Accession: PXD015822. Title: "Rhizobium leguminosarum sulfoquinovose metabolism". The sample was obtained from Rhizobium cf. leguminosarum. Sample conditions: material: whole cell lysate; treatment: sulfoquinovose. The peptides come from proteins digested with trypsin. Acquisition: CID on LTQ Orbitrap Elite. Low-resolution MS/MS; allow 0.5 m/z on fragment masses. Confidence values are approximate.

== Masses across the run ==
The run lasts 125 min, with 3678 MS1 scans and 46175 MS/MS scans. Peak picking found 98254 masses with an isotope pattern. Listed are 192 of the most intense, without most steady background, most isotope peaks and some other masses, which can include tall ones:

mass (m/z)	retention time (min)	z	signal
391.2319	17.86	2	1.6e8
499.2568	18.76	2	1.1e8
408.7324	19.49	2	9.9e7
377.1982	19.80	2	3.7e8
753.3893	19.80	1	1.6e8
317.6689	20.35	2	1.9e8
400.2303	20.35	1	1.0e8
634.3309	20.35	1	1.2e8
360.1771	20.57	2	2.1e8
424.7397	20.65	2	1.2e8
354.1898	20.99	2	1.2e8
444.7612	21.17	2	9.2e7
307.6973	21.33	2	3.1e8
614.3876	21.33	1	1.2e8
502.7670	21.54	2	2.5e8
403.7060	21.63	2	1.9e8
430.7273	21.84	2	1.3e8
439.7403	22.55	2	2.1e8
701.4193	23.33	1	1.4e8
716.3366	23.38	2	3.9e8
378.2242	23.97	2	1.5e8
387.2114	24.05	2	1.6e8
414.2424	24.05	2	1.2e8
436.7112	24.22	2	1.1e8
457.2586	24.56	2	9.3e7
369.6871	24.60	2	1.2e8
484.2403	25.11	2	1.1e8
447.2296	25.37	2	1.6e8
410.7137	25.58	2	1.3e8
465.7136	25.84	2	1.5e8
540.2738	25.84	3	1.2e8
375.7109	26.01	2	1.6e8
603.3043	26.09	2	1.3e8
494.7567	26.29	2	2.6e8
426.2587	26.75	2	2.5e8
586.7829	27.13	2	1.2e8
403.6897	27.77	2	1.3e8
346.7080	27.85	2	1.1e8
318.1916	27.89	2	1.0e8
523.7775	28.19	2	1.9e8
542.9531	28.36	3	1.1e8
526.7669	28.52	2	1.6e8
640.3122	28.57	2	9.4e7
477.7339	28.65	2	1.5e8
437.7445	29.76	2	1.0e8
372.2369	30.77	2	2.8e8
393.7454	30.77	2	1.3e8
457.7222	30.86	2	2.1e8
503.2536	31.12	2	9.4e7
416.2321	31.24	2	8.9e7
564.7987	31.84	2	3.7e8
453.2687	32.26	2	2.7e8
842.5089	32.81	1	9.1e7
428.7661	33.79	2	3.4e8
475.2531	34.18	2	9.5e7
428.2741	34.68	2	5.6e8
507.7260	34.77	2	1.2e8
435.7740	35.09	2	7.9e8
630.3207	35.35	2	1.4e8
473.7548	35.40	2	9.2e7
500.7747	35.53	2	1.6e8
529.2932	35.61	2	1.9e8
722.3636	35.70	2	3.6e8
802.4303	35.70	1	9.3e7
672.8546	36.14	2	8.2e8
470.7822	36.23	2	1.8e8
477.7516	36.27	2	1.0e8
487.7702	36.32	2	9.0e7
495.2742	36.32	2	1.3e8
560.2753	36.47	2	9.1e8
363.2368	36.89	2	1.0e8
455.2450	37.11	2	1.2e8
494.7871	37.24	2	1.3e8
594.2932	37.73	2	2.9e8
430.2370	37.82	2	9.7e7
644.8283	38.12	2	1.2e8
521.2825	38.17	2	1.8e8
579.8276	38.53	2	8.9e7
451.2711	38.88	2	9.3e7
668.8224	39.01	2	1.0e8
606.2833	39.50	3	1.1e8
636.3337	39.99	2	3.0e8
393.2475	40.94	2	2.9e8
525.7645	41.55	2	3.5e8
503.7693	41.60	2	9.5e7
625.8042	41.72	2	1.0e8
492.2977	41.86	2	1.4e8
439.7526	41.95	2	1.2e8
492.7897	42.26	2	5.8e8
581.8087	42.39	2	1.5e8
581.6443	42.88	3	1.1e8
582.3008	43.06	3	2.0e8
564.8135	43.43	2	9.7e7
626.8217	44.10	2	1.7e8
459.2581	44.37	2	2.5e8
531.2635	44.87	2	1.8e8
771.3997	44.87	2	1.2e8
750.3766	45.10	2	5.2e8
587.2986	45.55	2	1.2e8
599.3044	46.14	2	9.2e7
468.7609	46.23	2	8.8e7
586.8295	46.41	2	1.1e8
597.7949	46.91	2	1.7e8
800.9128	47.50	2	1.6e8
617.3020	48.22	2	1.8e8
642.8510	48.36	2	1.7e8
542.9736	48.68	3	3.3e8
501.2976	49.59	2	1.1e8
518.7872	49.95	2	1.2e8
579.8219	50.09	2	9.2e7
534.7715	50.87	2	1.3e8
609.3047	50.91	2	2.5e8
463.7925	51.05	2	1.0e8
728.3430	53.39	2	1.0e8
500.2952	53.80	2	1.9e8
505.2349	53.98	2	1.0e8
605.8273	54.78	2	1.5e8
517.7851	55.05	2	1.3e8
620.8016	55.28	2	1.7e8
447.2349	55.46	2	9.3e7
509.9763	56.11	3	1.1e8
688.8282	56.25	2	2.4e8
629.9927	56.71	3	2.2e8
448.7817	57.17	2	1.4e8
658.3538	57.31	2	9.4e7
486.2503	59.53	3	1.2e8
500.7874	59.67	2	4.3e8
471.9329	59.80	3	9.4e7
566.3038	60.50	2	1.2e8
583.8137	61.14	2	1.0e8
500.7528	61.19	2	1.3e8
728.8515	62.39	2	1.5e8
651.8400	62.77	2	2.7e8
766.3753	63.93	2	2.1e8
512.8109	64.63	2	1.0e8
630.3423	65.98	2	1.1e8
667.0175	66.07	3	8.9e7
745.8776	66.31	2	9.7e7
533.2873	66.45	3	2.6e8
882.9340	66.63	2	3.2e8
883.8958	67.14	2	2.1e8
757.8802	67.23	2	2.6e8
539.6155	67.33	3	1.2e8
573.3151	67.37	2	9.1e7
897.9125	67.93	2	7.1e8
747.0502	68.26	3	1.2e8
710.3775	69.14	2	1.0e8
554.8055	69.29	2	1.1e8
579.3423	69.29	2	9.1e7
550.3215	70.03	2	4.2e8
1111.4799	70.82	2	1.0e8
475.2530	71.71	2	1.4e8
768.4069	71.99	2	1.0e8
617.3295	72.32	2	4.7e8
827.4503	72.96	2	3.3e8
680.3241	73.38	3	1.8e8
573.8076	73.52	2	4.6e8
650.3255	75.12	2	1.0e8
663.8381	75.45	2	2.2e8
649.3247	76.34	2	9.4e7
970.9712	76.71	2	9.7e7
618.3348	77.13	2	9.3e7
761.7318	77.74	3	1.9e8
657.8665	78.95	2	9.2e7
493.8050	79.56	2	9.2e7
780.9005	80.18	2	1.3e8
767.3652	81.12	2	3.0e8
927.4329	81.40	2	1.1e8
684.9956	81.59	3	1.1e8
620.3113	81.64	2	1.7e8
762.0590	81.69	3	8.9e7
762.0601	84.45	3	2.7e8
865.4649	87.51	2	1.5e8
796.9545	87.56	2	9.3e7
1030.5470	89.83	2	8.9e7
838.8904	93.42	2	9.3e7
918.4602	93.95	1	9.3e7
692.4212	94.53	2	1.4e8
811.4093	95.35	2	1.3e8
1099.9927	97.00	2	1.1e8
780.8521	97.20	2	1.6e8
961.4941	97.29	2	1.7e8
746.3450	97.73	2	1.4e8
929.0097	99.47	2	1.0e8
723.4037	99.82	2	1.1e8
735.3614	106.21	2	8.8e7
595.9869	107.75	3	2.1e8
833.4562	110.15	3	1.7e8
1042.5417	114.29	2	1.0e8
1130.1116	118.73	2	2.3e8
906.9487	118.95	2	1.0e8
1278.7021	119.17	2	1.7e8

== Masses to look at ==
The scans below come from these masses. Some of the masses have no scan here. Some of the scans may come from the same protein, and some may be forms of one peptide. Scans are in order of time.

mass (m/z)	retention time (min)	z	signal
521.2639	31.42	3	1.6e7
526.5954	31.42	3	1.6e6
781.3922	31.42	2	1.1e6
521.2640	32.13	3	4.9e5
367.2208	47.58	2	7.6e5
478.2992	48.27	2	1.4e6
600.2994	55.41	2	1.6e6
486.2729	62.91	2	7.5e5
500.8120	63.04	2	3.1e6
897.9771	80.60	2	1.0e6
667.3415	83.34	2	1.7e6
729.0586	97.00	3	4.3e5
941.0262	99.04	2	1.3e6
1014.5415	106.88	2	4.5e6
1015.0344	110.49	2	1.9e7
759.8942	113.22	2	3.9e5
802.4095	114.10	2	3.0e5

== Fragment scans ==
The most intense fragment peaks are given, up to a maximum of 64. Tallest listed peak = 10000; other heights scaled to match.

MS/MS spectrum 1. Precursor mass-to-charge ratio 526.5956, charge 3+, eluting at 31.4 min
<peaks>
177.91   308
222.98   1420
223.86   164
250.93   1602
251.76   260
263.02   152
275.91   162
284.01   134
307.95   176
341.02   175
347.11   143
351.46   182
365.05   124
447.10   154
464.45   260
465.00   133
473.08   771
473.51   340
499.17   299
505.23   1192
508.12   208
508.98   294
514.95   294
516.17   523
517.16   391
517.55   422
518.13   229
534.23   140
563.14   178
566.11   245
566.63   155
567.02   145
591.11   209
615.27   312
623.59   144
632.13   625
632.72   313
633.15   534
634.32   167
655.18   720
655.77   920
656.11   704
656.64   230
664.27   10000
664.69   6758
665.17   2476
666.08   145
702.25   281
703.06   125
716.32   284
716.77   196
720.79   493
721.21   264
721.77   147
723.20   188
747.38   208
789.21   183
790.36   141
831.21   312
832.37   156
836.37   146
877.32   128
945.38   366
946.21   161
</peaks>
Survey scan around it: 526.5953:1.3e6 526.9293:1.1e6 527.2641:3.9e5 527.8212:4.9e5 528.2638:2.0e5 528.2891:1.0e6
Putative IDs:
1. HIPVSVNEDM[+15.9949]VGHK (99%)
Protein: Small ribosomal subunit protein uS19 (rpsS, B5ZYT9, Rhizobium leguminosarum)
Fragment annotation:
<peaks>
177.91   308 = none
222.98   1420 = a2
223.86   164 = none
250.93   1602 = b2
251.76   260 = none
263.02   152 = none
275.91   162 = none
284.01   134 = none
307.95   176 = none
341.02   175 = none
347.11   143 = none
351.46   182 = none
365.05   124 = none
447.10   154 = none
464.45   260 = none
465.00   133 = none
473.08   771 = y8^2+
473.51   340 = none
499.17   299 = none
505.23   1192 = none
508.12   208 = none
508.98   294 = none
514.95   294 = none
516.17   523 = b5-H2O
517.16   391 = none
517.55   422 = none
518.13   229 = none
534.23   140 = none
563.14   178 = none
566.11   245 = y10^2+
566.63   155 = none
567.02   145 = none
591.11   209 = none
615.27   312 = b6-H2O
623.59   144 = none
632.13   625 = none
632.72   313 = none
633.15   534 = none
634.32   167 = none
655.18   720 = none
655.77   920 = y12-NH3^2+ or y12-H2O^2+
656.11   704 = none
656.64   230 = none
664.27   10000 = y12^2+
664.69   6758 = none
665.17   2476 = none
666.08   145 = none
702.25   281 = y6
703.06   125 = y6 13C
716.32   284 = b13^2+
716.77   196 = none
720.79   493 = y13^2+
721.21   264 = none
721.77   147 = none
723.20   188 = none
747.38   208 = b7
789.21   183 = none
790.36   141 = none
831.21   312 = y7
832.37   156 = y7 13C
836.37   146 = none
877.32   128 = none
945.38   366 = y8
946.21   161 = y8 13C
</peaks>

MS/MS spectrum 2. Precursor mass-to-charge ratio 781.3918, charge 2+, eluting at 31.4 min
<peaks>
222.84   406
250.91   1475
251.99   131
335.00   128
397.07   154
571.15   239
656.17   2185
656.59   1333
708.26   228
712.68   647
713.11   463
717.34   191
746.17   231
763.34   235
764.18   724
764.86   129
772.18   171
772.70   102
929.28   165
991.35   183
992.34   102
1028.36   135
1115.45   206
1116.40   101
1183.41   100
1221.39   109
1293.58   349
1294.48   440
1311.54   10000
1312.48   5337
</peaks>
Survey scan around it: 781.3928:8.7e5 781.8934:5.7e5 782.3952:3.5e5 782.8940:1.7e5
Compared with scan 1, this peptide measures about 16.00 Da lighter. The peaks in common include scan 1's b2. Shifted by that mass, divided by the ion's charge: scan 1's b13^2+ to 708.26, y12^2+ to 656.17, y13^2+ to 712.68.
Putative IDs:
1. HIPVSVNEDMVGHK (99%)
Protein: Small ribosomal subunit protein uS19 (rpsS, B5ZYT9, Rhizobium leguminosarum)
Fragment annotation:
<peaks>
222.84   406 = none
250.91   1475 = b2
251.99   131 = none
335.00   128 = none
397.07   154 = none
571.15   239 = y5
656.17   2185 = y12^2+
656.59   1333 = none
708.26   228 = b13^2+
712.68   647 = y13^2+
713.11   463 = none
717.34   191 = none
746.17   231 = none
763.34   235 = none
764.18   724 = none
764.86   129 = none
772.18   171 = none
772.70   102 = none
929.28   165 = none
991.35   183 = b9
992.34   102 = b9 13C
1028.36   135 = none
1115.45   206 = y10
1116.40   101 = y10 13C
1183.41   100 = none
1221.39   109 = none
1293.58   349 = y12-H2O
1294.48   440 = y12-NH3
1311.54   10000 = y12
1312.48   5337 = y12 13C
</peaks>

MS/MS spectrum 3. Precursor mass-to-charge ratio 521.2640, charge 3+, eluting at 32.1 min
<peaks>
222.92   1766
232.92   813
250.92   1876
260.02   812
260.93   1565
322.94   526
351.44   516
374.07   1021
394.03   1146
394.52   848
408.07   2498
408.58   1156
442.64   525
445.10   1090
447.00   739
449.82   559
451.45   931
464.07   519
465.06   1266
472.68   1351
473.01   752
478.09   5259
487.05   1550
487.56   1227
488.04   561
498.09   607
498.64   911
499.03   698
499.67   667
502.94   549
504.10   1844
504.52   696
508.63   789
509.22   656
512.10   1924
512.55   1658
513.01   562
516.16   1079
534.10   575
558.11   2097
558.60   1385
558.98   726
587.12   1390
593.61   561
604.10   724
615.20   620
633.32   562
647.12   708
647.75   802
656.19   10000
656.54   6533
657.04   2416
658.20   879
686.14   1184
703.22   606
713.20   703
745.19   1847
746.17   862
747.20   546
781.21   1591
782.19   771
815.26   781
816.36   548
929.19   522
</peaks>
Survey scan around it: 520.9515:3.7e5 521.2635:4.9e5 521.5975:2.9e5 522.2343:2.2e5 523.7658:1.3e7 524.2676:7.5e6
Against scan 1, this peptide measures about 15.99 Da lighter. Shifted by that mass, divided by the ion's charge: scan 1's y6 to 686.14, y7 to 815.26, y8^2+ to 465.06, y10^2+ to 558.60, y12^2+ to 656.19.
Putative IDs:
1. HIPVSVNEDMVGHK (99%)
Protein: Small ribosomal subunit protein uS19 (rpsS, B5ZYT9, Rhizobium leguminosarum)
Fragment annotation:
<peaks>
222.92   1766 = none
232.92   813 = none
250.92   1876 = none
260.02   812 = none
260.93   1565 = none
322.94   526 = none
351.44   516 = none
374.07   1021 = b7^2+
394.03   1146 = none
394.52   848 = none
408.07   2498 = y7^2+
408.58   1156 = none
442.64   525 = none
445.10   1090 = none
447.00   739 = none
449.82   559 = none
451.45   931 = none
464.07   519 = none
465.06   1266 = y8^2+
472.68   1351 = b13^3+
473.01   752 = none
478.09   5259 = none
487.05   1550 = none
487.56   1227 = none
488.04   561 = none
498.09   607 = none
498.64   911 = none
499.03   698 = none
499.67   667 = none
502.94   549 = none
504.10   1844 = none
504.52   696 = none
508.63   789 = none
509.22   656 = none
512.10   1924 = none
512.55   1658 = none
513.01   562 = none
516.16   1079 = none
534.10   575 = none
558.11   2097 = none
558.60   1385 = y10^2+
558.98   726 = none
587.12   1390 = none
593.61   561 = none
604.10   724 = none
615.20   620 = none
633.32   562 = b6
647.12   708 = none
647.75   802 = none
656.19   10000 = y12^2+
656.54   6533 = none
657.04   2416 = none
658.20   879 = none
686.14   1184 = y6
703.22   606 = none
713.20   703 = none
745.19   1847 = none
746.17   862 = none
747.20   546 = none
781.21   1591 = none
782.19   771 = none
815.26   781 = y7
816.36   548 = none
929.19   522 = none
</peaks>

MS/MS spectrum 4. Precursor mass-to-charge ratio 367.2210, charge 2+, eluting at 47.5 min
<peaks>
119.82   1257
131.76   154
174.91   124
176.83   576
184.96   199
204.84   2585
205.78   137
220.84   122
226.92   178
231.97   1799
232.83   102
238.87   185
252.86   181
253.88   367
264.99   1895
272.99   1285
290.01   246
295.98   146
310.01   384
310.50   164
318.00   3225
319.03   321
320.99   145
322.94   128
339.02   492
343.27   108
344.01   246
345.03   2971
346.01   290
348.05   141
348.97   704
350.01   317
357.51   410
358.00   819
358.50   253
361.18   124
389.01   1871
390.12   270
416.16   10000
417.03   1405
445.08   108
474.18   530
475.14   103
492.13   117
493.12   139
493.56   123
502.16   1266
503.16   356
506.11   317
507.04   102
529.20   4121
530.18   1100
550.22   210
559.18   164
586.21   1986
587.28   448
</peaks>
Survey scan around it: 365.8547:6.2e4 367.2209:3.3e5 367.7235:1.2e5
Putative IDs:
1. FGIALGR (99%)
Protein: Glycerol-3-phosphate dehydrogenase [NAD(P)+] (gpsA, A0A154INU8, Rhizobium leguminosarum)
Fragment annotation:
<peaks>
119.82   1257 = none
131.76   154 = none
174.91   124 = none
176.83   576 = none
184.96   199 = none
204.84   2585 = b2
205.78   137 = none
220.84   122 = none
226.92   178 = none
231.97   1799 = y2
232.83   102 = none
238.87   185 = none
252.86   181 = none
253.88   367 = none
264.99   1895 = y5^2+
272.99   1285 = none
290.01   246 = a3
295.98   146 = none
310.01   384 = none
310.50   164 = none
318.00   3225 = b3
319.03   321 = none
320.99   145 = none
322.94   128 = none
339.02   492 = none
343.27   108 = none
344.01   246 = none
345.03   2971 = y3
346.01   290 = none
348.05   141 = none
348.97   704 = none
350.01   317 = none
357.51   410 = none
358.00   819 = precursor-H2O^2+
358.50   253 = none
361.18   124 = none
389.01   1871 = b4
390.12   270 = b4 13C
416.16   10000 = y4
417.03   1405 = y4 13C
445.08   108 = none
474.18   530 = a5
475.14   103 = none
492.13   117 = none
493.12   139 = none
493.56   123 = none
502.16   1266 = b5
503.16   356 = b5 13C
506.11   317 = none
507.04   102 = none
529.20   4121 = y5
530.18   1100 = y5 13C
550.22   210 = none
559.18   164 = none
586.21   1986 = y6
587.28   448 = y6 13C
</peaks>

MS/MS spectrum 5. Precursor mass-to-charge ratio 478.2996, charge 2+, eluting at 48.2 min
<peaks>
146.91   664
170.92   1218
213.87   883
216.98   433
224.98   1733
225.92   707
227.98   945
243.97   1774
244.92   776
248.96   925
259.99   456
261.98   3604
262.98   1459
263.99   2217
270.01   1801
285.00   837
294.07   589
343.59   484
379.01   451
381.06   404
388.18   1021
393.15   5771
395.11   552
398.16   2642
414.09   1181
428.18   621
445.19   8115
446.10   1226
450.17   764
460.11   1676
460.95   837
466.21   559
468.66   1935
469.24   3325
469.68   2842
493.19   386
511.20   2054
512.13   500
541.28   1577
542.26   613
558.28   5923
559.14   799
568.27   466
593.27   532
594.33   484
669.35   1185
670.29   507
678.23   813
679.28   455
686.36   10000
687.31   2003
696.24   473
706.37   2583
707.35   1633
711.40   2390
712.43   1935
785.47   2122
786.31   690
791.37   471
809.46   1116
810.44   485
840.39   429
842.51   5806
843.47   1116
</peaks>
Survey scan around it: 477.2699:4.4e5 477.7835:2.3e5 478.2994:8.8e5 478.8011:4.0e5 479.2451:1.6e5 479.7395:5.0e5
Putative IDs:
1. IGVQLGGALK (99%)
Protein: Glycerol-3-phosphate dehydrogenase [NAD(P)+] (gpsA, A0A154INU8, Rhizobium leguminosarum)
Fragment annotation:
<peaks>
146.91   664 = y1
170.92   1218 = b2
213.87   883 = none
216.98   433 = none
224.98   1733 = none
225.92   707 = none
227.98   945 = none
243.97   1774 = none
244.92   776 = none
248.96   925 = none
259.99   456 = y2
261.98   3604 = none
262.98   1459 = none
263.99   2217 = none
270.01   1801 = b3
285.00   837 = none
294.07   589 = none
343.59   484 = none
379.01   451 = none
381.06   404 = b4-NH3
388.18   1021 = y4
393.15   5771 = y8^2+
395.11   552 = none
398.16   2642 = b4
414.09   1181 = none
428.18   621 = y5-NH3
445.19   8115 = y5
446.10   1226 = y5 13C
450.17   764 = none
460.11   1676 = none
460.95   837 = none
466.21   559 = none
468.66   1935 = none
469.24   3325 = precursor-H2O^2+
469.68   2842 = none
493.19   386 = b5-H2O
511.20   2054 = b5
512.13   500 = b5 13C
541.28   1577 = y6-NH3
542.26   613 = y6-NH3 13C
558.28   5923 = y6
559.14   799 = y6 13C
568.27   466 = b6
593.27   532 = none
594.33   484 = none
669.35   1185 = y7-NH3
670.29   507 = y7-NH3 13C
678.23   813 = b8-H2O
679.28   455 = none
686.36   10000 = y7
687.31   2003 = y7 13C
696.24   473 = b8
706.37   2583 = none
707.35   1633 = none
711.40   2390 = none
712.43   1935 = none
785.47   2122 = y8
786.31   690 = y8 13C
791.37   471 = b9-H2O
809.46   1116 = b9
810.44   485 = b9 13C
840.39   429 = none
842.51   5806 = y9
843.47   1116 = y9 13C
</peaks>

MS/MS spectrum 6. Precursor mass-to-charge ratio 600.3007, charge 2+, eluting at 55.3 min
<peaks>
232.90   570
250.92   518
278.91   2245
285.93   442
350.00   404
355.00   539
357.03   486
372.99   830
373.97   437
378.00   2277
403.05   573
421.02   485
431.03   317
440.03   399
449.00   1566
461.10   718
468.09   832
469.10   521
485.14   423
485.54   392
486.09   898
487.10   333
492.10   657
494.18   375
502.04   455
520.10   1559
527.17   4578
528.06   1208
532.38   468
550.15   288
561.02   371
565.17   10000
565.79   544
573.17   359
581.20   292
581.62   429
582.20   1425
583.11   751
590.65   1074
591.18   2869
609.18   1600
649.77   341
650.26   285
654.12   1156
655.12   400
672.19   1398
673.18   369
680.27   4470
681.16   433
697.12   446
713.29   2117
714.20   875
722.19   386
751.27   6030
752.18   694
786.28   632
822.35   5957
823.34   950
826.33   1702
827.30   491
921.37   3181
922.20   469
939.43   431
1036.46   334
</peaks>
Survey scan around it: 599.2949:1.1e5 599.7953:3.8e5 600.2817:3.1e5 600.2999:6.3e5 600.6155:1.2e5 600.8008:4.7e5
Putative IDs:
1. YDVAAADFTVK (99%)
Protein: C-type cytochrome (HLI17_17430, A0A7Y2R6A1, Rhizobium laguerreae)
Fragment annotation:
<peaks>
232.90   570 = none
250.92   518 = a2
278.91   2245 = b2
285.93   442 = none
350.00   404 = a3
355.00   539 = none
357.03   486 = none
372.99   830 = none
373.97   437 = none
378.00   2277 = b3
403.05   573 = none
421.02   485 = a4
431.03   317 = b4-H2O
440.03   399 = none
449.00   1566 = b4
461.10   718 = y9^2+
468.09   832 = none
469.10   521 = none
485.14   423 = none
485.54   392 = none
486.09   898 = none
487.10   333 = none
492.10   657 = a5
494.18   375 = y4
502.04   455 = b5-H2O
520.10   1559 = b5
527.17   4578 = none
528.06   1208 = none
532.38   468 = none
550.15   288 = none
561.02   371 = none
565.17   10000 = none
565.79   544 = none
573.17   359 = b6-H2O
581.20   292 = none
581.62   429 = none
582.20   1425 = none
583.11   751 = none
590.65   1074 = none
591.18   2869 = none
609.18   1600 = y5
649.77   341 = none
650.26   285 = none
654.12   1156 = none
655.12   400 = none
672.19   1398 = none
673.18   369 = none
680.27   4470 = y6
681.16   433 = y6 13C
697.12   446 = none
713.29   2117 = none
714.20   875 = none
722.19   386 = none
751.27   6030 = y7
752.18   694 = y7 13C
786.28   632 = none
822.35   5957 = y8
823.34   950 = y8 13C
826.33   1702 = none
827.30   491 = none
921.37   3181 = y9
922.20   469 = y9 13C
939.43   431 = none
1036.46   334 = y10
</peaks>

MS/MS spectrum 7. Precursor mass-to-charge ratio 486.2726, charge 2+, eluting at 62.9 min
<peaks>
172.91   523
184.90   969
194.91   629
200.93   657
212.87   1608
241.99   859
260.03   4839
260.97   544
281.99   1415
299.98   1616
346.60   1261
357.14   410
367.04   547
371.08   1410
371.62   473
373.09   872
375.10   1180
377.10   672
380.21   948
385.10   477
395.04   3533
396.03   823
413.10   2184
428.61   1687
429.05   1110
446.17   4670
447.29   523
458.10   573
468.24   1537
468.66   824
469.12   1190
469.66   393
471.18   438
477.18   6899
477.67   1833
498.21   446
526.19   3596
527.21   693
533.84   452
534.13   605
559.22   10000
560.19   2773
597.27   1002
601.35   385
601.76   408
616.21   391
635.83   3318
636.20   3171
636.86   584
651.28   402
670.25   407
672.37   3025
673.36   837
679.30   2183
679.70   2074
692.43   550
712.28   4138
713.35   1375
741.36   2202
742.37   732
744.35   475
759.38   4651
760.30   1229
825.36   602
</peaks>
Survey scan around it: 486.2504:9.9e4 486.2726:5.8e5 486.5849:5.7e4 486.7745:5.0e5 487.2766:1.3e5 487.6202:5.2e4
Putative IDs:
1. DPSLIADLK (99%)
Protein: Glycerol-3-phosphate dehydrogenase [NAD(P)+] (gpsA, A0A154INU8, Rhizobium leguminosarum)
Fragment annotation:
<peaks>
172.91   523 = none
184.90   969 = a2
194.91   629 = b2-H2O
200.93   657 = none
212.87   1608 = b2
241.99   859 = none
260.03   4839 = y2
260.97   544 = none
281.99   1415 = b3-H2O
299.98   1616 = b3
346.60   1261 = none
357.14   410 = y3-H2O
367.04   547 = none
371.08   1410 = none
371.62   473 = none
373.09   872 = none
375.10   1180 = y3
377.10   672 = none
380.21   948 = y7^2+
385.10   477 = a4
395.04   3533 = none
396.03   823 = none
413.10   2184 = b4
428.61   1687 = y8^2+
429.05   1110 = none
446.17   4670 = y4
447.29   523 = y4 13C
458.10   573 = none
468.24   1537 = none
468.66   824 = none
469.12   1190 = none
469.66   393 = none
471.18   438 = none
477.18   6899 = precursor-H2O^2+
477.67   1833 = none
498.21   446 = a5
526.19   3596 = b5
527.21   693 = b5 13C
533.84   452 = none
534.13   605 = none
559.22   10000 = y5
560.19   2773 = y5 13C
597.27   1002 = b6
601.35   385 = none
601.76   408 = none
616.21   391 = none
635.83   3318 = none
636.20   3171 = none
636.86   584 = none
651.28   402 = none
670.25   407 = none
672.37   3025 = y6
673.36   837 = y6 13C
679.30   2183 = none
679.70   2074 = none
692.43   550 = none
712.28   4138 = b7
713.35   1375 = b7 13C
741.36   2202 = y7-H2O
742.37   732 = none
744.35   475 = none
759.38   4651 = y7
760.30   1229 = y7 13C
825.36   602 = b8
</peaks>

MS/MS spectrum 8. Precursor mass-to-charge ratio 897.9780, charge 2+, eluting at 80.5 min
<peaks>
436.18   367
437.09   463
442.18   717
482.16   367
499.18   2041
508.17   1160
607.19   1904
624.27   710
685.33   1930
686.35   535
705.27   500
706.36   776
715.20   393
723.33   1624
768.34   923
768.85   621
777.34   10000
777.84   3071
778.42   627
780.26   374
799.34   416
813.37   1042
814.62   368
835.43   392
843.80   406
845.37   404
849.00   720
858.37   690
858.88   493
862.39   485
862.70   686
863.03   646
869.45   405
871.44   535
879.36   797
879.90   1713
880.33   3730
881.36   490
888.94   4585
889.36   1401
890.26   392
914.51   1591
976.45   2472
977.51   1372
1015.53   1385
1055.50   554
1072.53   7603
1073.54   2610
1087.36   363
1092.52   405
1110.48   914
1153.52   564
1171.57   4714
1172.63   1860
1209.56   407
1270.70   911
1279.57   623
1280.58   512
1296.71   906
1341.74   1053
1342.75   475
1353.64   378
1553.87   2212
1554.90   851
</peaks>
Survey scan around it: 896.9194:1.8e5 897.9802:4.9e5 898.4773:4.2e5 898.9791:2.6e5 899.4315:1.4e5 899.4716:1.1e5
Putative IDs:
1. QLPDAVVGTTQWGPLGR (99%)
Protein: C-type cytochrome (HLI17_17430, A0A7Y2R6A1, Rhizobium laguerreae)
Fragment annotation:
<peaks>
436.18   367 = b4-H2O
437.09   463 = b4-NH3
442.18   717 = y4
482.16   367 = y5-NH3
499.18   2041 = y5
508.17   1160 = b5-NH3
607.19   1904 = b6-NH3
624.27   710 = b6
685.33   1930 = y6
686.35   535 = y6 13C
705.27   500 = b7-H2O
706.36   776 = b7-NH3
715.20   393 = none
723.33   1624 = b7
768.34   923 = y15-H2O^2+
768.85   621 = none
777.34   10000 = y15^2+
777.84   3071 = none
778.42   627 = none
780.26   374 = b8
799.34   416 = none
813.37   1042 = y7
814.62   368 = none
835.43   392 = none
843.80   406 = none
845.37   404 = none
849.00   720 = none
858.37   690 = none
858.88   493 = none
862.39   485 = none
862.70   686 = none
863.03   646 = none
869.45   405 = none
871.44   535 = none
879.36   797 = none
879.90   1713 = none
880.33   3730 = none
881.36   490 = none
888.94   4585 = precursor-H2O^2+
889.36   1401 = none
890.26   392 = none
914.51   1591 = y8
976.45   2472 = none
977.51   1372 = none
1015.53   1385 = y9
1055.50   554 = y10-NH3
1072.53   7603 = y10
1073.54   2610 = y10 13C
1087.36   363 = none
1092.52   405 = b11-H2O
1110.48   914 = b11
1153.52   564 = y11-H2O
1171.57   4714 = y11
1172.63   1860 = y11 13C
1209.56   407 = none
1270.70   911 = y12
1279.57   623 = b12-NH3
1280.58   512 = b12-NH3 13C
1296.71   906 = b12
1341.74   1053 = y13
1342.75   475 = y13 13C
1353.64   378 = b13
1553.87   2212 = y15
1554.90   851 = y15 13C
</peaks>

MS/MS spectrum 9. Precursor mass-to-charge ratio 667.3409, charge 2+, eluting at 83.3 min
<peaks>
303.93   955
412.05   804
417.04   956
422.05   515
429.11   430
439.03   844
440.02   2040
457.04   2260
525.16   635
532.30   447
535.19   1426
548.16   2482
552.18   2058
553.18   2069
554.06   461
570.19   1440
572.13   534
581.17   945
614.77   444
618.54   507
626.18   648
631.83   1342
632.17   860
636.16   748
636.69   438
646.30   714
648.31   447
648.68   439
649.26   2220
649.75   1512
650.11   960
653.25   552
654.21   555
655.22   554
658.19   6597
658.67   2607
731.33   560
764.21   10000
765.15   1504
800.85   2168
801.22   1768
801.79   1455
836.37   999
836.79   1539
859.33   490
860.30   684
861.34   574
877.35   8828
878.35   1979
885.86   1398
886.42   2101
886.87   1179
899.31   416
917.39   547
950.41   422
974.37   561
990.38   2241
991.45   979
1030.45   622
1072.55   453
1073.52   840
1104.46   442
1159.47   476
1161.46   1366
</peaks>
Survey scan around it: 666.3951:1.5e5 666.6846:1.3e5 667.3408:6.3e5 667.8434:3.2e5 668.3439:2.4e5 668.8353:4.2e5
Putative IDs:
1. ATGNLLTDMLER (99%)
Protein: Glycerol-3-phosphate dehydrogenase [NAD(P)+] (gpsA, A0A154INU8, Rhizobium leguminosarum)
Fragment annotation:
<peaks>
303.93   955 = y2
412.05   804 = none
417.04   956 = y3
422.05   515 = none
429.11   430 = a5
439.03   844 = b5-H2O or y7^2+
440.02   2040 = b5-NH3
457.04   2260 = b5
525.16   635 = none
532.30   447 = none
535.19   1426 = none
548.16   2482 = y4
552.18   2058 = b6-H2O
553.18   2069 = b6-NH3
554.06   461 = b6-NH3 13C
570.19   1440 = b6
572.13   534 = none
581.17   945 = y10^2+
614.77   444 = none
618.54   507 = none
626.18   648 = none
631.83   1342 = y11^2+
632.17   860 = none
636.16   748 = none
636.69   438 = none
646.30   714 = none
648.31   447 = none
648.68   439 = none
649.26   2220 = none
649.75   1512 = none
650.11   960 = none
653.25   552 = b7-H2O
654.21   555 = b7-NH3
655.22   554 = none
658.19   6597 = precursor-H2O^2+
658.67   2607 = none
731.33   560 = none
764.21   10000 = y6
765.15   1504 = y6 13C
800.85   2168 = none
801.22   1768 = none
801.79   1455 = none
836.37   999 = none
836.79   1539 = none
859.33   490 = y7-H2O
860.30   684 = y7-NH3
861.34   574 = none
877.35   8828 = y7
878.35   1979 = y7 13C
885.86   1398 = none
886.42   2101 = none
886.87   1179 = none
899.31   416 = b9-H2O
917.39   547 = b9
950.41   422 = none
974.37   561 = none
990.38   2241 = y8
991.45   979 = y8 13C
1030.45   622 = b10
1072.55   453 = none
1073.52   840 = none
1104.46   442 = y9
1159.47   476 = b11
1161.46   1366 = y10
</peaks>

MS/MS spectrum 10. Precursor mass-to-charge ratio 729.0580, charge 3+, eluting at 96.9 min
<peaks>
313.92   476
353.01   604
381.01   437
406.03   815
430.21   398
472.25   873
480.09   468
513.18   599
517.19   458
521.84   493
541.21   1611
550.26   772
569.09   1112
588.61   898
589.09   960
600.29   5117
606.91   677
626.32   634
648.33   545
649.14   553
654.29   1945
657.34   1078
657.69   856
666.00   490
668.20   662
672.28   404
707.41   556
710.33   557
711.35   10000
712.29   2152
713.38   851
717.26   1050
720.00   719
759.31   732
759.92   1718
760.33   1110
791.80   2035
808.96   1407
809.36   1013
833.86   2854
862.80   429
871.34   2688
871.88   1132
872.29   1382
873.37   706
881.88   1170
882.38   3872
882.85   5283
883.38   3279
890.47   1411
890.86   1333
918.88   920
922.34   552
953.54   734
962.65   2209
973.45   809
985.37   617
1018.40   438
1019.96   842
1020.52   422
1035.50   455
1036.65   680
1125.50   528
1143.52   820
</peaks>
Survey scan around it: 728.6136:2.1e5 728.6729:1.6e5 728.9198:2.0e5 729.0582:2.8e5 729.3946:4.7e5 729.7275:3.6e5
Putative IDs:
1. RSTILPQFVGLTFGVYN[+0.9840]GSK (90%)
Protein: Small ribosomal subunit protein uS19 (rpsS, B5ZYT9, Rhizobium leguminosarum)
Fragment annotation:
<peaks>
313.92   476 = none
353.01   604 = none
381.01   437 = none
406.03   815 = y4
430.21   398 = none
472.25   873 = b8^2+
480.09   468 = none
513.18   599 = none
517.19   458 = none
521.84   493 = b9^2+
541.21   1611 = none
550.26   772 = b10^2+
569.09   1112 = y5
588.61   898 = none
589.09   960 = none
600.29   5117 = none
606.91   677 = b11^2+
626.32   634 = none
648.33   545 = none
649.14   553 = none
654.29   1945 = none
657.34   1078 = b12^2+
657.69   856 = none
666.00   490 = none
668.20   662 = none
672.28   404 = none
707.41   556 = y7-H2O
710.33   557 = none
711.35   10000 = none
712.29   2152 = none
713.38   851 = none
717.26   1050 = none
720.00   719 = none
759.31   732 = none
759.92   1718 = none
760.33   1110 = none
791.80   2035 = none
808.96   1407 = b15^2+
809.36   1013 = none
833.86   2854 = none
862.80   429 = none
871.34   2688 = none
871.88   1132 = none
872.29   1382 = none
873.37   706 = none
881.88   1170 = none
882.38   3872 = none
882.85   5283 = none
883.38   3279 = none
890.47   1411 = b16^2+
890.86   1333 = none
918.88   920 = none
922.34   552 = none
953.54   734 = none
962.65   2209 = y18-H2O^2+
973.45   809 = y9
985.37   617 = none
1018.40   438 = none
1019.96   842 = b19^2+
1020.52   422 = none
1035.50   455 = none
1036.65   680 = none
1125.50   528 = none
1143.52   820 = y11
</peaks>

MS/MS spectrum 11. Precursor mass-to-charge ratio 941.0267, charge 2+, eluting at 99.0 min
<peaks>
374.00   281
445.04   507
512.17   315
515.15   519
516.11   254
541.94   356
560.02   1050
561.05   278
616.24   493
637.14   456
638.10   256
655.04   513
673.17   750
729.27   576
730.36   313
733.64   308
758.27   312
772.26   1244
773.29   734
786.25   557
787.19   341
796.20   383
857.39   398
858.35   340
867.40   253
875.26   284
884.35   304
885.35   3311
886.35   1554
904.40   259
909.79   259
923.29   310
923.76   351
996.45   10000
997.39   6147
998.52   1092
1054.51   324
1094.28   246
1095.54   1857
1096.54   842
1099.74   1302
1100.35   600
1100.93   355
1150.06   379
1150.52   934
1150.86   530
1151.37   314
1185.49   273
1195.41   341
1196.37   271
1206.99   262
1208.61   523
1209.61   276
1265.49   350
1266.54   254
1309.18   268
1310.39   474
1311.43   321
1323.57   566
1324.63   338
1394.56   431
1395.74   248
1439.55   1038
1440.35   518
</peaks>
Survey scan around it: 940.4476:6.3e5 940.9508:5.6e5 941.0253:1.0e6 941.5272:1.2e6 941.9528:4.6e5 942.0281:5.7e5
Putative IDs:
1. IPFEADLVPVAITPAATR (75%)
2. IPFEADLVPAVITPAATR (15%)
The evidence is split between these peptides.
Fragment annotation under the best match:
<peaks>
374.00   281 = none
445.04   507 = none
512.17   315 = none
515.15   519 = y5
516.11   254 = none
541.94   356 = none
560.02   1050 = none
561.05   278 = none
616.24   493 = y6
637.14   456 = none
638.10   256 = none
655.04   513 = none
673.17   750 = b6
729.27   576 = y7
730.36   313 = y7 13C
733.64   308 = none
758.27   312 = a7
772.26   1244 = none
773.29   734 = none
786.25   557 = b7
787.19   341 = b7 13C
796.20   383 = none
857.39   398 = a8
858.35   340 = none
867.40   253 = b8-H2O
875.26   284 = none
884.35   304 = y17^2+
885.35   3311 = b8
886.35   1554 = b8 13C
904.40   259 = none
909.79   259 = none
923.29   310 = none
923.76   351 = none
996.45   10000 = y10
997.39   6147 = y10 13C
998.52   1092 = none
1054.51   324 = none
1094.28   246 = none
1095.54   1857 = y11
1096.54   842 = y11 13C
1099.74   1302 = none
1100.35   600 = none
1100.93   355 = none
1150.06   379 = none
1150.52   934 = none
1150.86   530 = none
1151.37   314 = none
1185.49   273 = none
1195.41   341 = none
1196.37   271 = none
1206.99   262 = none
1208.61   523 = y12
1209.61   276 = y12 13C
1265.49   350 = none
1266.54   254 = none
1309.18   268 = none
1310.39   474 = none
1311.43   321 = none
1323.57   566 = y13
1324.63   338 = y13 13C
1394.56   431 = none
1395.74   248 = none
1439.55   1038 = none
1440.35   518 = none
</peaks>

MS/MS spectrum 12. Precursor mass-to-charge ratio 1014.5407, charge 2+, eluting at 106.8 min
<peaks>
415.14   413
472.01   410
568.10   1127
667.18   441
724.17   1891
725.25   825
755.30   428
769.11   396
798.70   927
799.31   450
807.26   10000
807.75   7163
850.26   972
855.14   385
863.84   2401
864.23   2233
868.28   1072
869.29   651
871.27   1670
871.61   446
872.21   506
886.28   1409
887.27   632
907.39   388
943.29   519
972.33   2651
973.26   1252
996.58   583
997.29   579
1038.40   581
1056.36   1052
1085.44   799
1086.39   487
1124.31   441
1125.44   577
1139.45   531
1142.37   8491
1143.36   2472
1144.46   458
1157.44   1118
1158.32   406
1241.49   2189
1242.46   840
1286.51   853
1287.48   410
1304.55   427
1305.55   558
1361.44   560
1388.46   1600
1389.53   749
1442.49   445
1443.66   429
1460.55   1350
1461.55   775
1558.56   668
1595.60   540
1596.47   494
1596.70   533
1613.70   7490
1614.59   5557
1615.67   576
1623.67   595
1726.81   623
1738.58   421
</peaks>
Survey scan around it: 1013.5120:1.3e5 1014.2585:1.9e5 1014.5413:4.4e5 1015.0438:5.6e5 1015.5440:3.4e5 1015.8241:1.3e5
Putative IDs:
1. STILPQFVGLTFGVYNGSK (99%)
Protein: Small ribosomal subunit protein uS19 (rpsS, B5ZYT9, Rhizobium leguminosarum)
Fragment annotation:
<peaks>
415.14   413 = b4
472.01   410 = none
568.10   1127 = y5
667.18   441 = y6
724.17   1891 = y7
725.25   825 = y7 13C
755.30   428 = none
769.11   396 = b7-H2O
798.70   927 = y15-H2O^2+ or y15-NH3^2+
799.31   450 = none
807.26   10000 = y15^2+
807.75   7163 = none
850.26   972 = none
855.14   385 = none
863.84   2401 = y16^2+
864.23   2233 = none
868.28   1072 = b8-H2O
869.29   651 = none
871.27   1670 = y8
871.61   446 = none
872.21   506 = none
886.28   1409 = b8
887.27   632 = b8 13C
907.39   388 = none
943.29   519 = b9
972.33   2651 = y9
973.26   1252 = y9 13C
996.58   583 = none
997.29   579 = none
1038.40   581 = b10-H2O
1056.36   1052 = b10
1085.44   799 = y10
1086.39   487 = y10 13C
1124.31   441 = y11-H2O
1125.44   577 = y11-NH3
1139.45   531 = b11-H2O
1142.37   8491 = y11
1143.36   2472 = y11 13C
1144.46   458 = none
1157.44   1118 = b11
1158.32   406 = b11 13C
1241.49   2189 = y12
1242.46   840 = y12 13C
1286.51   853 = b12-H2O
1287.48   410 = none
1304.55   427 = b12
1305.55   558 = none
1361.44   560 = b13
1388.46   1600 = y13
1389.53   749 = y13 13C
1442.49   445 = none
1443.66   429 = none
1460.55   1350 = b14
1461.55   775 = b14 13C
1558.56   668 = none
1595.60   540 = y15-H2O
1596.47   494 = y15-H2O 13C
1596.70   533 = none
1613.70   7490 = y15
1614.59   5557 = y15 13C
1615.67   576 = none
1623.67   595 = b15
1726.81   623 = y16
1738.58   421 = none
</peaks>

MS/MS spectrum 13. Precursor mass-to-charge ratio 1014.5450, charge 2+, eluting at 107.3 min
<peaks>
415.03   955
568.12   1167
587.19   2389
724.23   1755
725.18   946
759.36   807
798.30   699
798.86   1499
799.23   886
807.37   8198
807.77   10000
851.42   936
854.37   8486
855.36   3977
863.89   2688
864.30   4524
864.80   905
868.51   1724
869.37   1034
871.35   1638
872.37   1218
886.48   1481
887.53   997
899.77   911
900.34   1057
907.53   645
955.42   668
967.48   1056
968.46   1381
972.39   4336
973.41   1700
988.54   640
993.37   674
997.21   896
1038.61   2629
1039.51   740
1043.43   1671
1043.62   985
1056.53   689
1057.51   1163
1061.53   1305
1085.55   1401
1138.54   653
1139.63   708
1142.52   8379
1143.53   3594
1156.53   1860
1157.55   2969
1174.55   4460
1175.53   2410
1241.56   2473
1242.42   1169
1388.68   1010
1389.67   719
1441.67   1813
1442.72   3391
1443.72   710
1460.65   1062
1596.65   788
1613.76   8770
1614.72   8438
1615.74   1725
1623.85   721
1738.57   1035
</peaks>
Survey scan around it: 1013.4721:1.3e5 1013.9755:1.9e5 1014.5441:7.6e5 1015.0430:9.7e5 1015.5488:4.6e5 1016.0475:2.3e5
The same precursor as scan 12. Recurring here: that scan's y8, y9, y10, y11, y12, y13, y15 and y16^2+.
Putative IDs:
1. STILPQFVGLTFGVYNGSK (99%)
Protein: Small ribosomal subunit protein uS19 (rpsS, B5ZYT9, Rhizobium leguminosarum)
Fragment annotation:
<peaks>
415.03   955 = b4
568.12   1167 = y5
587.19   2389 = none
724.23   1755 = y7
725.18   946 = y7 13C
759.36   807 = a7
798.30   699 = y15-H2O^2+
798.86   1499 = none
799.23   886 = none
807.37   8198 = none
807.77   10000 = y15^2+
851.42   936 = none
854.37   8486 = none
855.36   3977 = none
863.89   2688 = none
864.30   4524 = y16^2+
864.80   905 = none
868.51   1724 = b8-H2O
869.37   1034 = none
871.35   1638 = y8
872.37   1218 = none
886.48   1481 = b8
887.53   997 = b8 13C
899.77   911 = none
900.34   1057 = none
907.53   645 = none
955.42   668 = y9-NH3
967.48   1056 = none
968.46   1381 = none
972.39   4336 = y9
973.41   1700 = y9 13C
988.54   640 = none
993.37   674 = none
997.21   896 = none
1038.61   2629 = b10-H2O
1039.51   740 = none
1043.43   1671 = none
1043.62   985 = none
1056.53   689 = b10
1057.51   1163 = none
1061.53   1305 = none
1085.55   1401 = y10
1138.54   653 = none
1139.63   708 = b11-H2O
1142.52   8379 = y11
1143.53   3594 = y11 13C
1156.53   1860 = none
1157.55   2969 = b11
1174.55   4460 = none
1175.53   2410 = none
1241.56   2473 = y12
1242.42   1169 = y12 13C
1388.68   1010 = y13
1389.67   719 = y13 13C
1441.67   1813 = none
1442.72   3391 = b14-H2O
1443.72   710 = none
1460.65   1062 = b14
1596.65   788 = y15-NH3
1613.76   8770 = y15
1614.72   8438 = y15 13C
1615.74   1725 = none
1623.85   721 = b15
1738.57   1035 = none
</peaks>

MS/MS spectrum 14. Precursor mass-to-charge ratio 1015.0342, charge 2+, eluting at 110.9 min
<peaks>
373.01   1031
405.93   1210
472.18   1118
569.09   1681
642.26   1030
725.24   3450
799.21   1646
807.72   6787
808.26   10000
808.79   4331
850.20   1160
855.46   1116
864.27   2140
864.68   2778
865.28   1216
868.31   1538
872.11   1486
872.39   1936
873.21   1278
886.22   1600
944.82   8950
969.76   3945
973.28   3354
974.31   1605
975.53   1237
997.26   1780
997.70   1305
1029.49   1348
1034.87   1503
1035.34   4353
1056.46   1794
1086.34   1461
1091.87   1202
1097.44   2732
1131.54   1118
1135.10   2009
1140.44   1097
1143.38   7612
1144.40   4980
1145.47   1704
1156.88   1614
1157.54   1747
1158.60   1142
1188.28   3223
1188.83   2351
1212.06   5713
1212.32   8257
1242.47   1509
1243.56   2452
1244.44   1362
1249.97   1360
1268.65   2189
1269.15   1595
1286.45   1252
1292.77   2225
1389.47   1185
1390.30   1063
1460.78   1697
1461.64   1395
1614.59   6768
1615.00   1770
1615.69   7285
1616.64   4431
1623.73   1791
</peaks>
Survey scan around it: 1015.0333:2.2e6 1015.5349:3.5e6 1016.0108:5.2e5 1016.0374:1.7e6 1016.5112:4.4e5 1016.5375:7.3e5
Compared with scan 13, the neutral mass is about 0.98 Da heavier. Shared peaks include scan 13's b8, b10, b11, b14, b15, y15^2+ and y16^2+.
Putative IDs:
1. STILPQFVGLTFGVYN[+0.9840]GSK (95%)
Protein: Small ribosomal subunit protein uS19 (rpsS, B5ZYT9, Rhizobium leguminosarum)
Fragment annotation:
<peaks>
373.01   1031 = none
405.93   1210 = y4
472.18   1118 = none
569.09   1681 = y5
642.26   1030 = none
725.24   3450 = y7
799.21   1646 = none
807.72   6787 = none
808.26   10000 = y15^2+
808.79   4331 = none
850.20   1160 = none
855.46   1116 = none
864.27   2140 = y16^2+
864.68   2778 = none
865.28   1216 = none
868.31   1538 = b8-H2O
872.11   1486 = none
872.39   1936 = y8
873.21   1278 = y8 13C
886.22   1600 = b8
944.82   8950 = none
969.76   3945 = none
973.28   3354 = y9
974.31   1605 = y9 13C
975.53   1237 = none
997.26   1780 = none
997.70   1305 = none
1029.49   1348 = none
1034.87   1503 = none
1035.34   4353 = none
1056.46   1794 = b10
1086.34   1461 = y10
1091.87   1202 = none
1097.44   2732 = none
1131.54   1118 = none
1135.10   2009 = none
1140.44   1097 = b11-NH3
1143.38   7612 = y11
1144.40   4980 = y11 13C
1145.47   1704 = none
1156.88   1614 = none
1157.54   1747 = b11
1158.60   1142 = b11 13C
1188.28   3223 = none
1188.83   2351 = none
1212.06   5713 = none
1212.32   8257 = none
1242.47   1509 = y12
1243.56   2452 = none
1244.44   1362 = none
1249.97   1360 = none
1268.65   2189 = none
1269.15   1595 = none
1286.45   1252 = none
1292.77   2225 = none
1389.47   1185 = y13
1390.30   1063 = y13 13C
1460.78   1697 = b14
1461.64   1395 = b14 13C
1614.59   6768 = y15
1615.00   1770 = none
1615.69   7285 = none
1616.64   4431 = none
1623.73   1791 = b15
</peaks>

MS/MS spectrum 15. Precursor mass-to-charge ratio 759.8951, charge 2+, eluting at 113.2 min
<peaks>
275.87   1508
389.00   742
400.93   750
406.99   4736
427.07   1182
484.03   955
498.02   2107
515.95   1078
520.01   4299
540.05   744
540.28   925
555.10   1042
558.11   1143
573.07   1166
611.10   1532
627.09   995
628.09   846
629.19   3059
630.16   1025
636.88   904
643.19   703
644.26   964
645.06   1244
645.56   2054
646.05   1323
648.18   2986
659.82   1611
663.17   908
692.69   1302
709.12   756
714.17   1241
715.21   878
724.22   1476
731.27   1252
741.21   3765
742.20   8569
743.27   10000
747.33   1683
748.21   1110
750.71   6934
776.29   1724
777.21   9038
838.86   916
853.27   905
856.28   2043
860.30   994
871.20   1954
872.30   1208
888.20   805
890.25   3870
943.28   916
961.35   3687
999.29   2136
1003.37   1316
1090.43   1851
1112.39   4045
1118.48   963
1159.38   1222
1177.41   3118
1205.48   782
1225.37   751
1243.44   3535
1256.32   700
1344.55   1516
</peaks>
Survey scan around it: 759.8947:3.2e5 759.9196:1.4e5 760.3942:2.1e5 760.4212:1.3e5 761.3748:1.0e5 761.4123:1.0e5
Putative IDs:
1. LDISEAIEQLMTR (99%)
Protein: Glycerol-3-phosphate dehydrogenase [NAD(P)+] (gpsA, A0A154INU8, Rhizobium leguminosarum)
Fragment annotation:
<peaks>
275.87   1508 = y2
389.00   742 = none
400.93   750 = a4
406.99   4736 = y3
427.07   1182 = none
484.03   955 = none
498.02   2107 = none
515.95   1078 = none
520.01   4299 = y4
540.05   744 = b5-H2O
540.28   925 = none
555.10   1042 = none
558.11   1143 = b5
573.07   1166 = none
611.10   1532 = b6-H2O
627.09   995 = none
628.09   846 = none
629.19   3059 = b6
630.16   1025 = none
636.88   904 = none
643.19   703 = none
644.26   964 = none
645.06   1244 = none
645.56   2054 = none
646.05   1323 = none
648.18   2986 = y5
659.82   1611 = none
663.17   908 = none
692.69   1302 = none
709.12   756 = none
714.17   1241 = none
715.21   878 = none
724.22   1476 = b7-H2O
731.27   1252 = none
741.21   3765 = none
742.20   8569 = b7
743.27   10000 = none
747.33   1683 = none
748.21   1110 = none
750.71   6934 = precursor-H2O^2+
776.29   1724 = none
777.21   9038 = y6
838.86   916 = none
853.27   905 = b8-H2O
856.28   2043 = none
860.30   994 = none
871.20   1954 = b8
872.30   1208 = none
888.20   805 = none
890.25   3870 = y7
943.28   916 = y8-H2O
961.35   3687 = y8
999.29   2136 = b9
1003.37   1316 = none
1090.43   1851 = y9
1112.39   4045 = b10
1118.48   963 = none
1159.38   1222 = y10-H2O
1177.41   3118 = y10
1205.48   782 = none
1225.37   751 = b11-H2O
1243.44   3535 = b11
1256.32   700 = none
1344.55   1516 = b12
</peaks>

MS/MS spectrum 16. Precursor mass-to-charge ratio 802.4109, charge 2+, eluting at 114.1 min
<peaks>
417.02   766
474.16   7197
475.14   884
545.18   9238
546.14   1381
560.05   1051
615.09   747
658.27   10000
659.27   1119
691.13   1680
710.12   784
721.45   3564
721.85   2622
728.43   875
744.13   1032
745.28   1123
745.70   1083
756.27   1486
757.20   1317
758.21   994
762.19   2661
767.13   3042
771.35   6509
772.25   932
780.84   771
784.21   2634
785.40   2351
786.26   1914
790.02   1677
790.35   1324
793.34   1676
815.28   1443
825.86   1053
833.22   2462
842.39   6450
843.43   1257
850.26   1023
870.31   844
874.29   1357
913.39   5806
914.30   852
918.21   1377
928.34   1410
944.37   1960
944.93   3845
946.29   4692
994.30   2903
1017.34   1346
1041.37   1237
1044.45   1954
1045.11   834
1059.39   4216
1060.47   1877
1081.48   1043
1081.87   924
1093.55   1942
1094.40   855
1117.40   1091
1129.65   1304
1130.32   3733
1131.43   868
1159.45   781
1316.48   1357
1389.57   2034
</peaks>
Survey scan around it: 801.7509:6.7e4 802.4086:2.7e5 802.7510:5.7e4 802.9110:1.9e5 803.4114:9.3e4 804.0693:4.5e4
Putative IDs:
1. ITDDDMAAIIAWLR (90%)
2. ITDDDMAALIAWLR (10%)
These differ only by I and L, which have the same mass.
Protein: C-type cytochrome (HLI17_17430, A0A7Y2R6A1, Rhizobium laguerreae)
Fragment annotation under the best match:
<peaks>
417.02   766 = a4
474.16   7197 = y3
475.14   884 = y3 13C
545.18   9238 = y4
546.14   1381 = y4 13C
560.05   1051 = b5
615.09   747 = none
658.27   10000 = y5
659.27   1119 = y5 13C
691.13   1680 = b6
710.12   784 = none
721.45   3564 = none
721.85   2622 = none
728.43   875 = none
744.13   1032 = b7-H2O
745.28   1123 = none
745.70   1083 = y13^2+
756.27   1486 = none
757.20   1317 = none
758.21   994 = none
762.19   2661 = b7
767.13   3042 = none
771.35   6509 = y6
772.25   932 = y6 13C
780.84   771 = none
784.21   2634 = none
785.40   2351 = none
786.26   1914 = none
790.02   1677 = none
790.35   1324 = none
793.34   1676 = precursor-H2O^2+
815.28   1443 = b8-H2O
825.86   1053 = none
833.22   2462 = b8
842.39   6450 = y7
843.43   1257 = y7 13C
850.26   1023 = none
870.31   844 = none
874.29   1357 = none
913.39   5806 = y8
914.30   852 = y8 13C
918.21   1377 = none
928.34   1410 = b9-H2O
944.37   1960 = none
944.93   3845 = none
946.29   4692 = b9
994.30   2903 = none
1017.34   1346 = none
1041.37   1237 = b10-H2O
1044.45   1954 = y9
1045.11   834 = none
1059.39   4216 = b10
1060.47   1877 = b10 13C
1081.48   1043 = none
1081.87   924 = none
1093.55   1942 = none
1094.40   855 = none
1117.40   1091 = none
1129.65   1304 = none
1130.32   3733 = b11
1131.43   868 = b11 13C
1159.45   781 = y10
1316.48   1357 = b12
1389.57   2034 = y12
</peaks>

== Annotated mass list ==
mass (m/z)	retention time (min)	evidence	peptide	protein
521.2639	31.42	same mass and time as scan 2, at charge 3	HIPVSVNEDMVGHK	rpsS
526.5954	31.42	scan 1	HIPVSVNEDM[+15.9949]VGHK	rpsS
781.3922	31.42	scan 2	HIPVSVNEDMVGHK	rpsS
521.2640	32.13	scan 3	HIPVSVNEDMVGHK	rpsS
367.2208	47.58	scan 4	FGIALGR	gpsA
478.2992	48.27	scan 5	IGVQLGGALK	gpsA
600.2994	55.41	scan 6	YDVAAADFTVK	C-type cytochrome (A0A7Y2R6A1)
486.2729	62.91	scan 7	DPSLIADLK	gpsA
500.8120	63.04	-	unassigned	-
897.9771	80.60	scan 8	QLPDAVVGTTQWGPLGR	C-type cytochrome (A0A7Y2R6A1)
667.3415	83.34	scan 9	ATGNLLTDMLER	gpsA
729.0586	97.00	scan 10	RSTILPQFVGLTFGVYN[+0.9840]GSK	rpsS
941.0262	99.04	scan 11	IPFEADLVPVAITPAATR (uncertain)	-
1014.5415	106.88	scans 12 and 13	STILPQFVGLTFGVYNGSK	rpsS
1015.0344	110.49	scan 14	STILPQFVGLTFGVYN[+0.9840]GSK	rpsS
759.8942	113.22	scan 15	LDISEAIEQLMTR	gpsA
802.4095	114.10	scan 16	ITDDDMAAIIAWLR	C-type cytochrome (A0A7Y2R6A1)

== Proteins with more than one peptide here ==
- Scans 1, 2, 3, 10, 12, 13 and 14: 3 peptides of Small ribosomal subunit protein uS19 (rpsS, B5ZYT9, Rhizobium leguminosarum). These scans cover residues 37-70 of its 92 residues.
- Scans 4, 5, 7, 9 and 15: 5 peptides of Glycerol-3-phosphate dehydrogenase [NAD(P)+] (gpsA, A0A154INU8, Rhizobium leguminosarum). These scans cover residues 35-43, 112-123, 181-190, 258-264 and 310-322 of its 327 residues.
- Scans 6, 8 and 16: 3 peptides of C-type cytochrome (HLI17_17430, A0A7Y2R6A1, Rhizobium laguerreae). These scans cover residues 35-45, 125-138 and 142-158 of its 273 residues.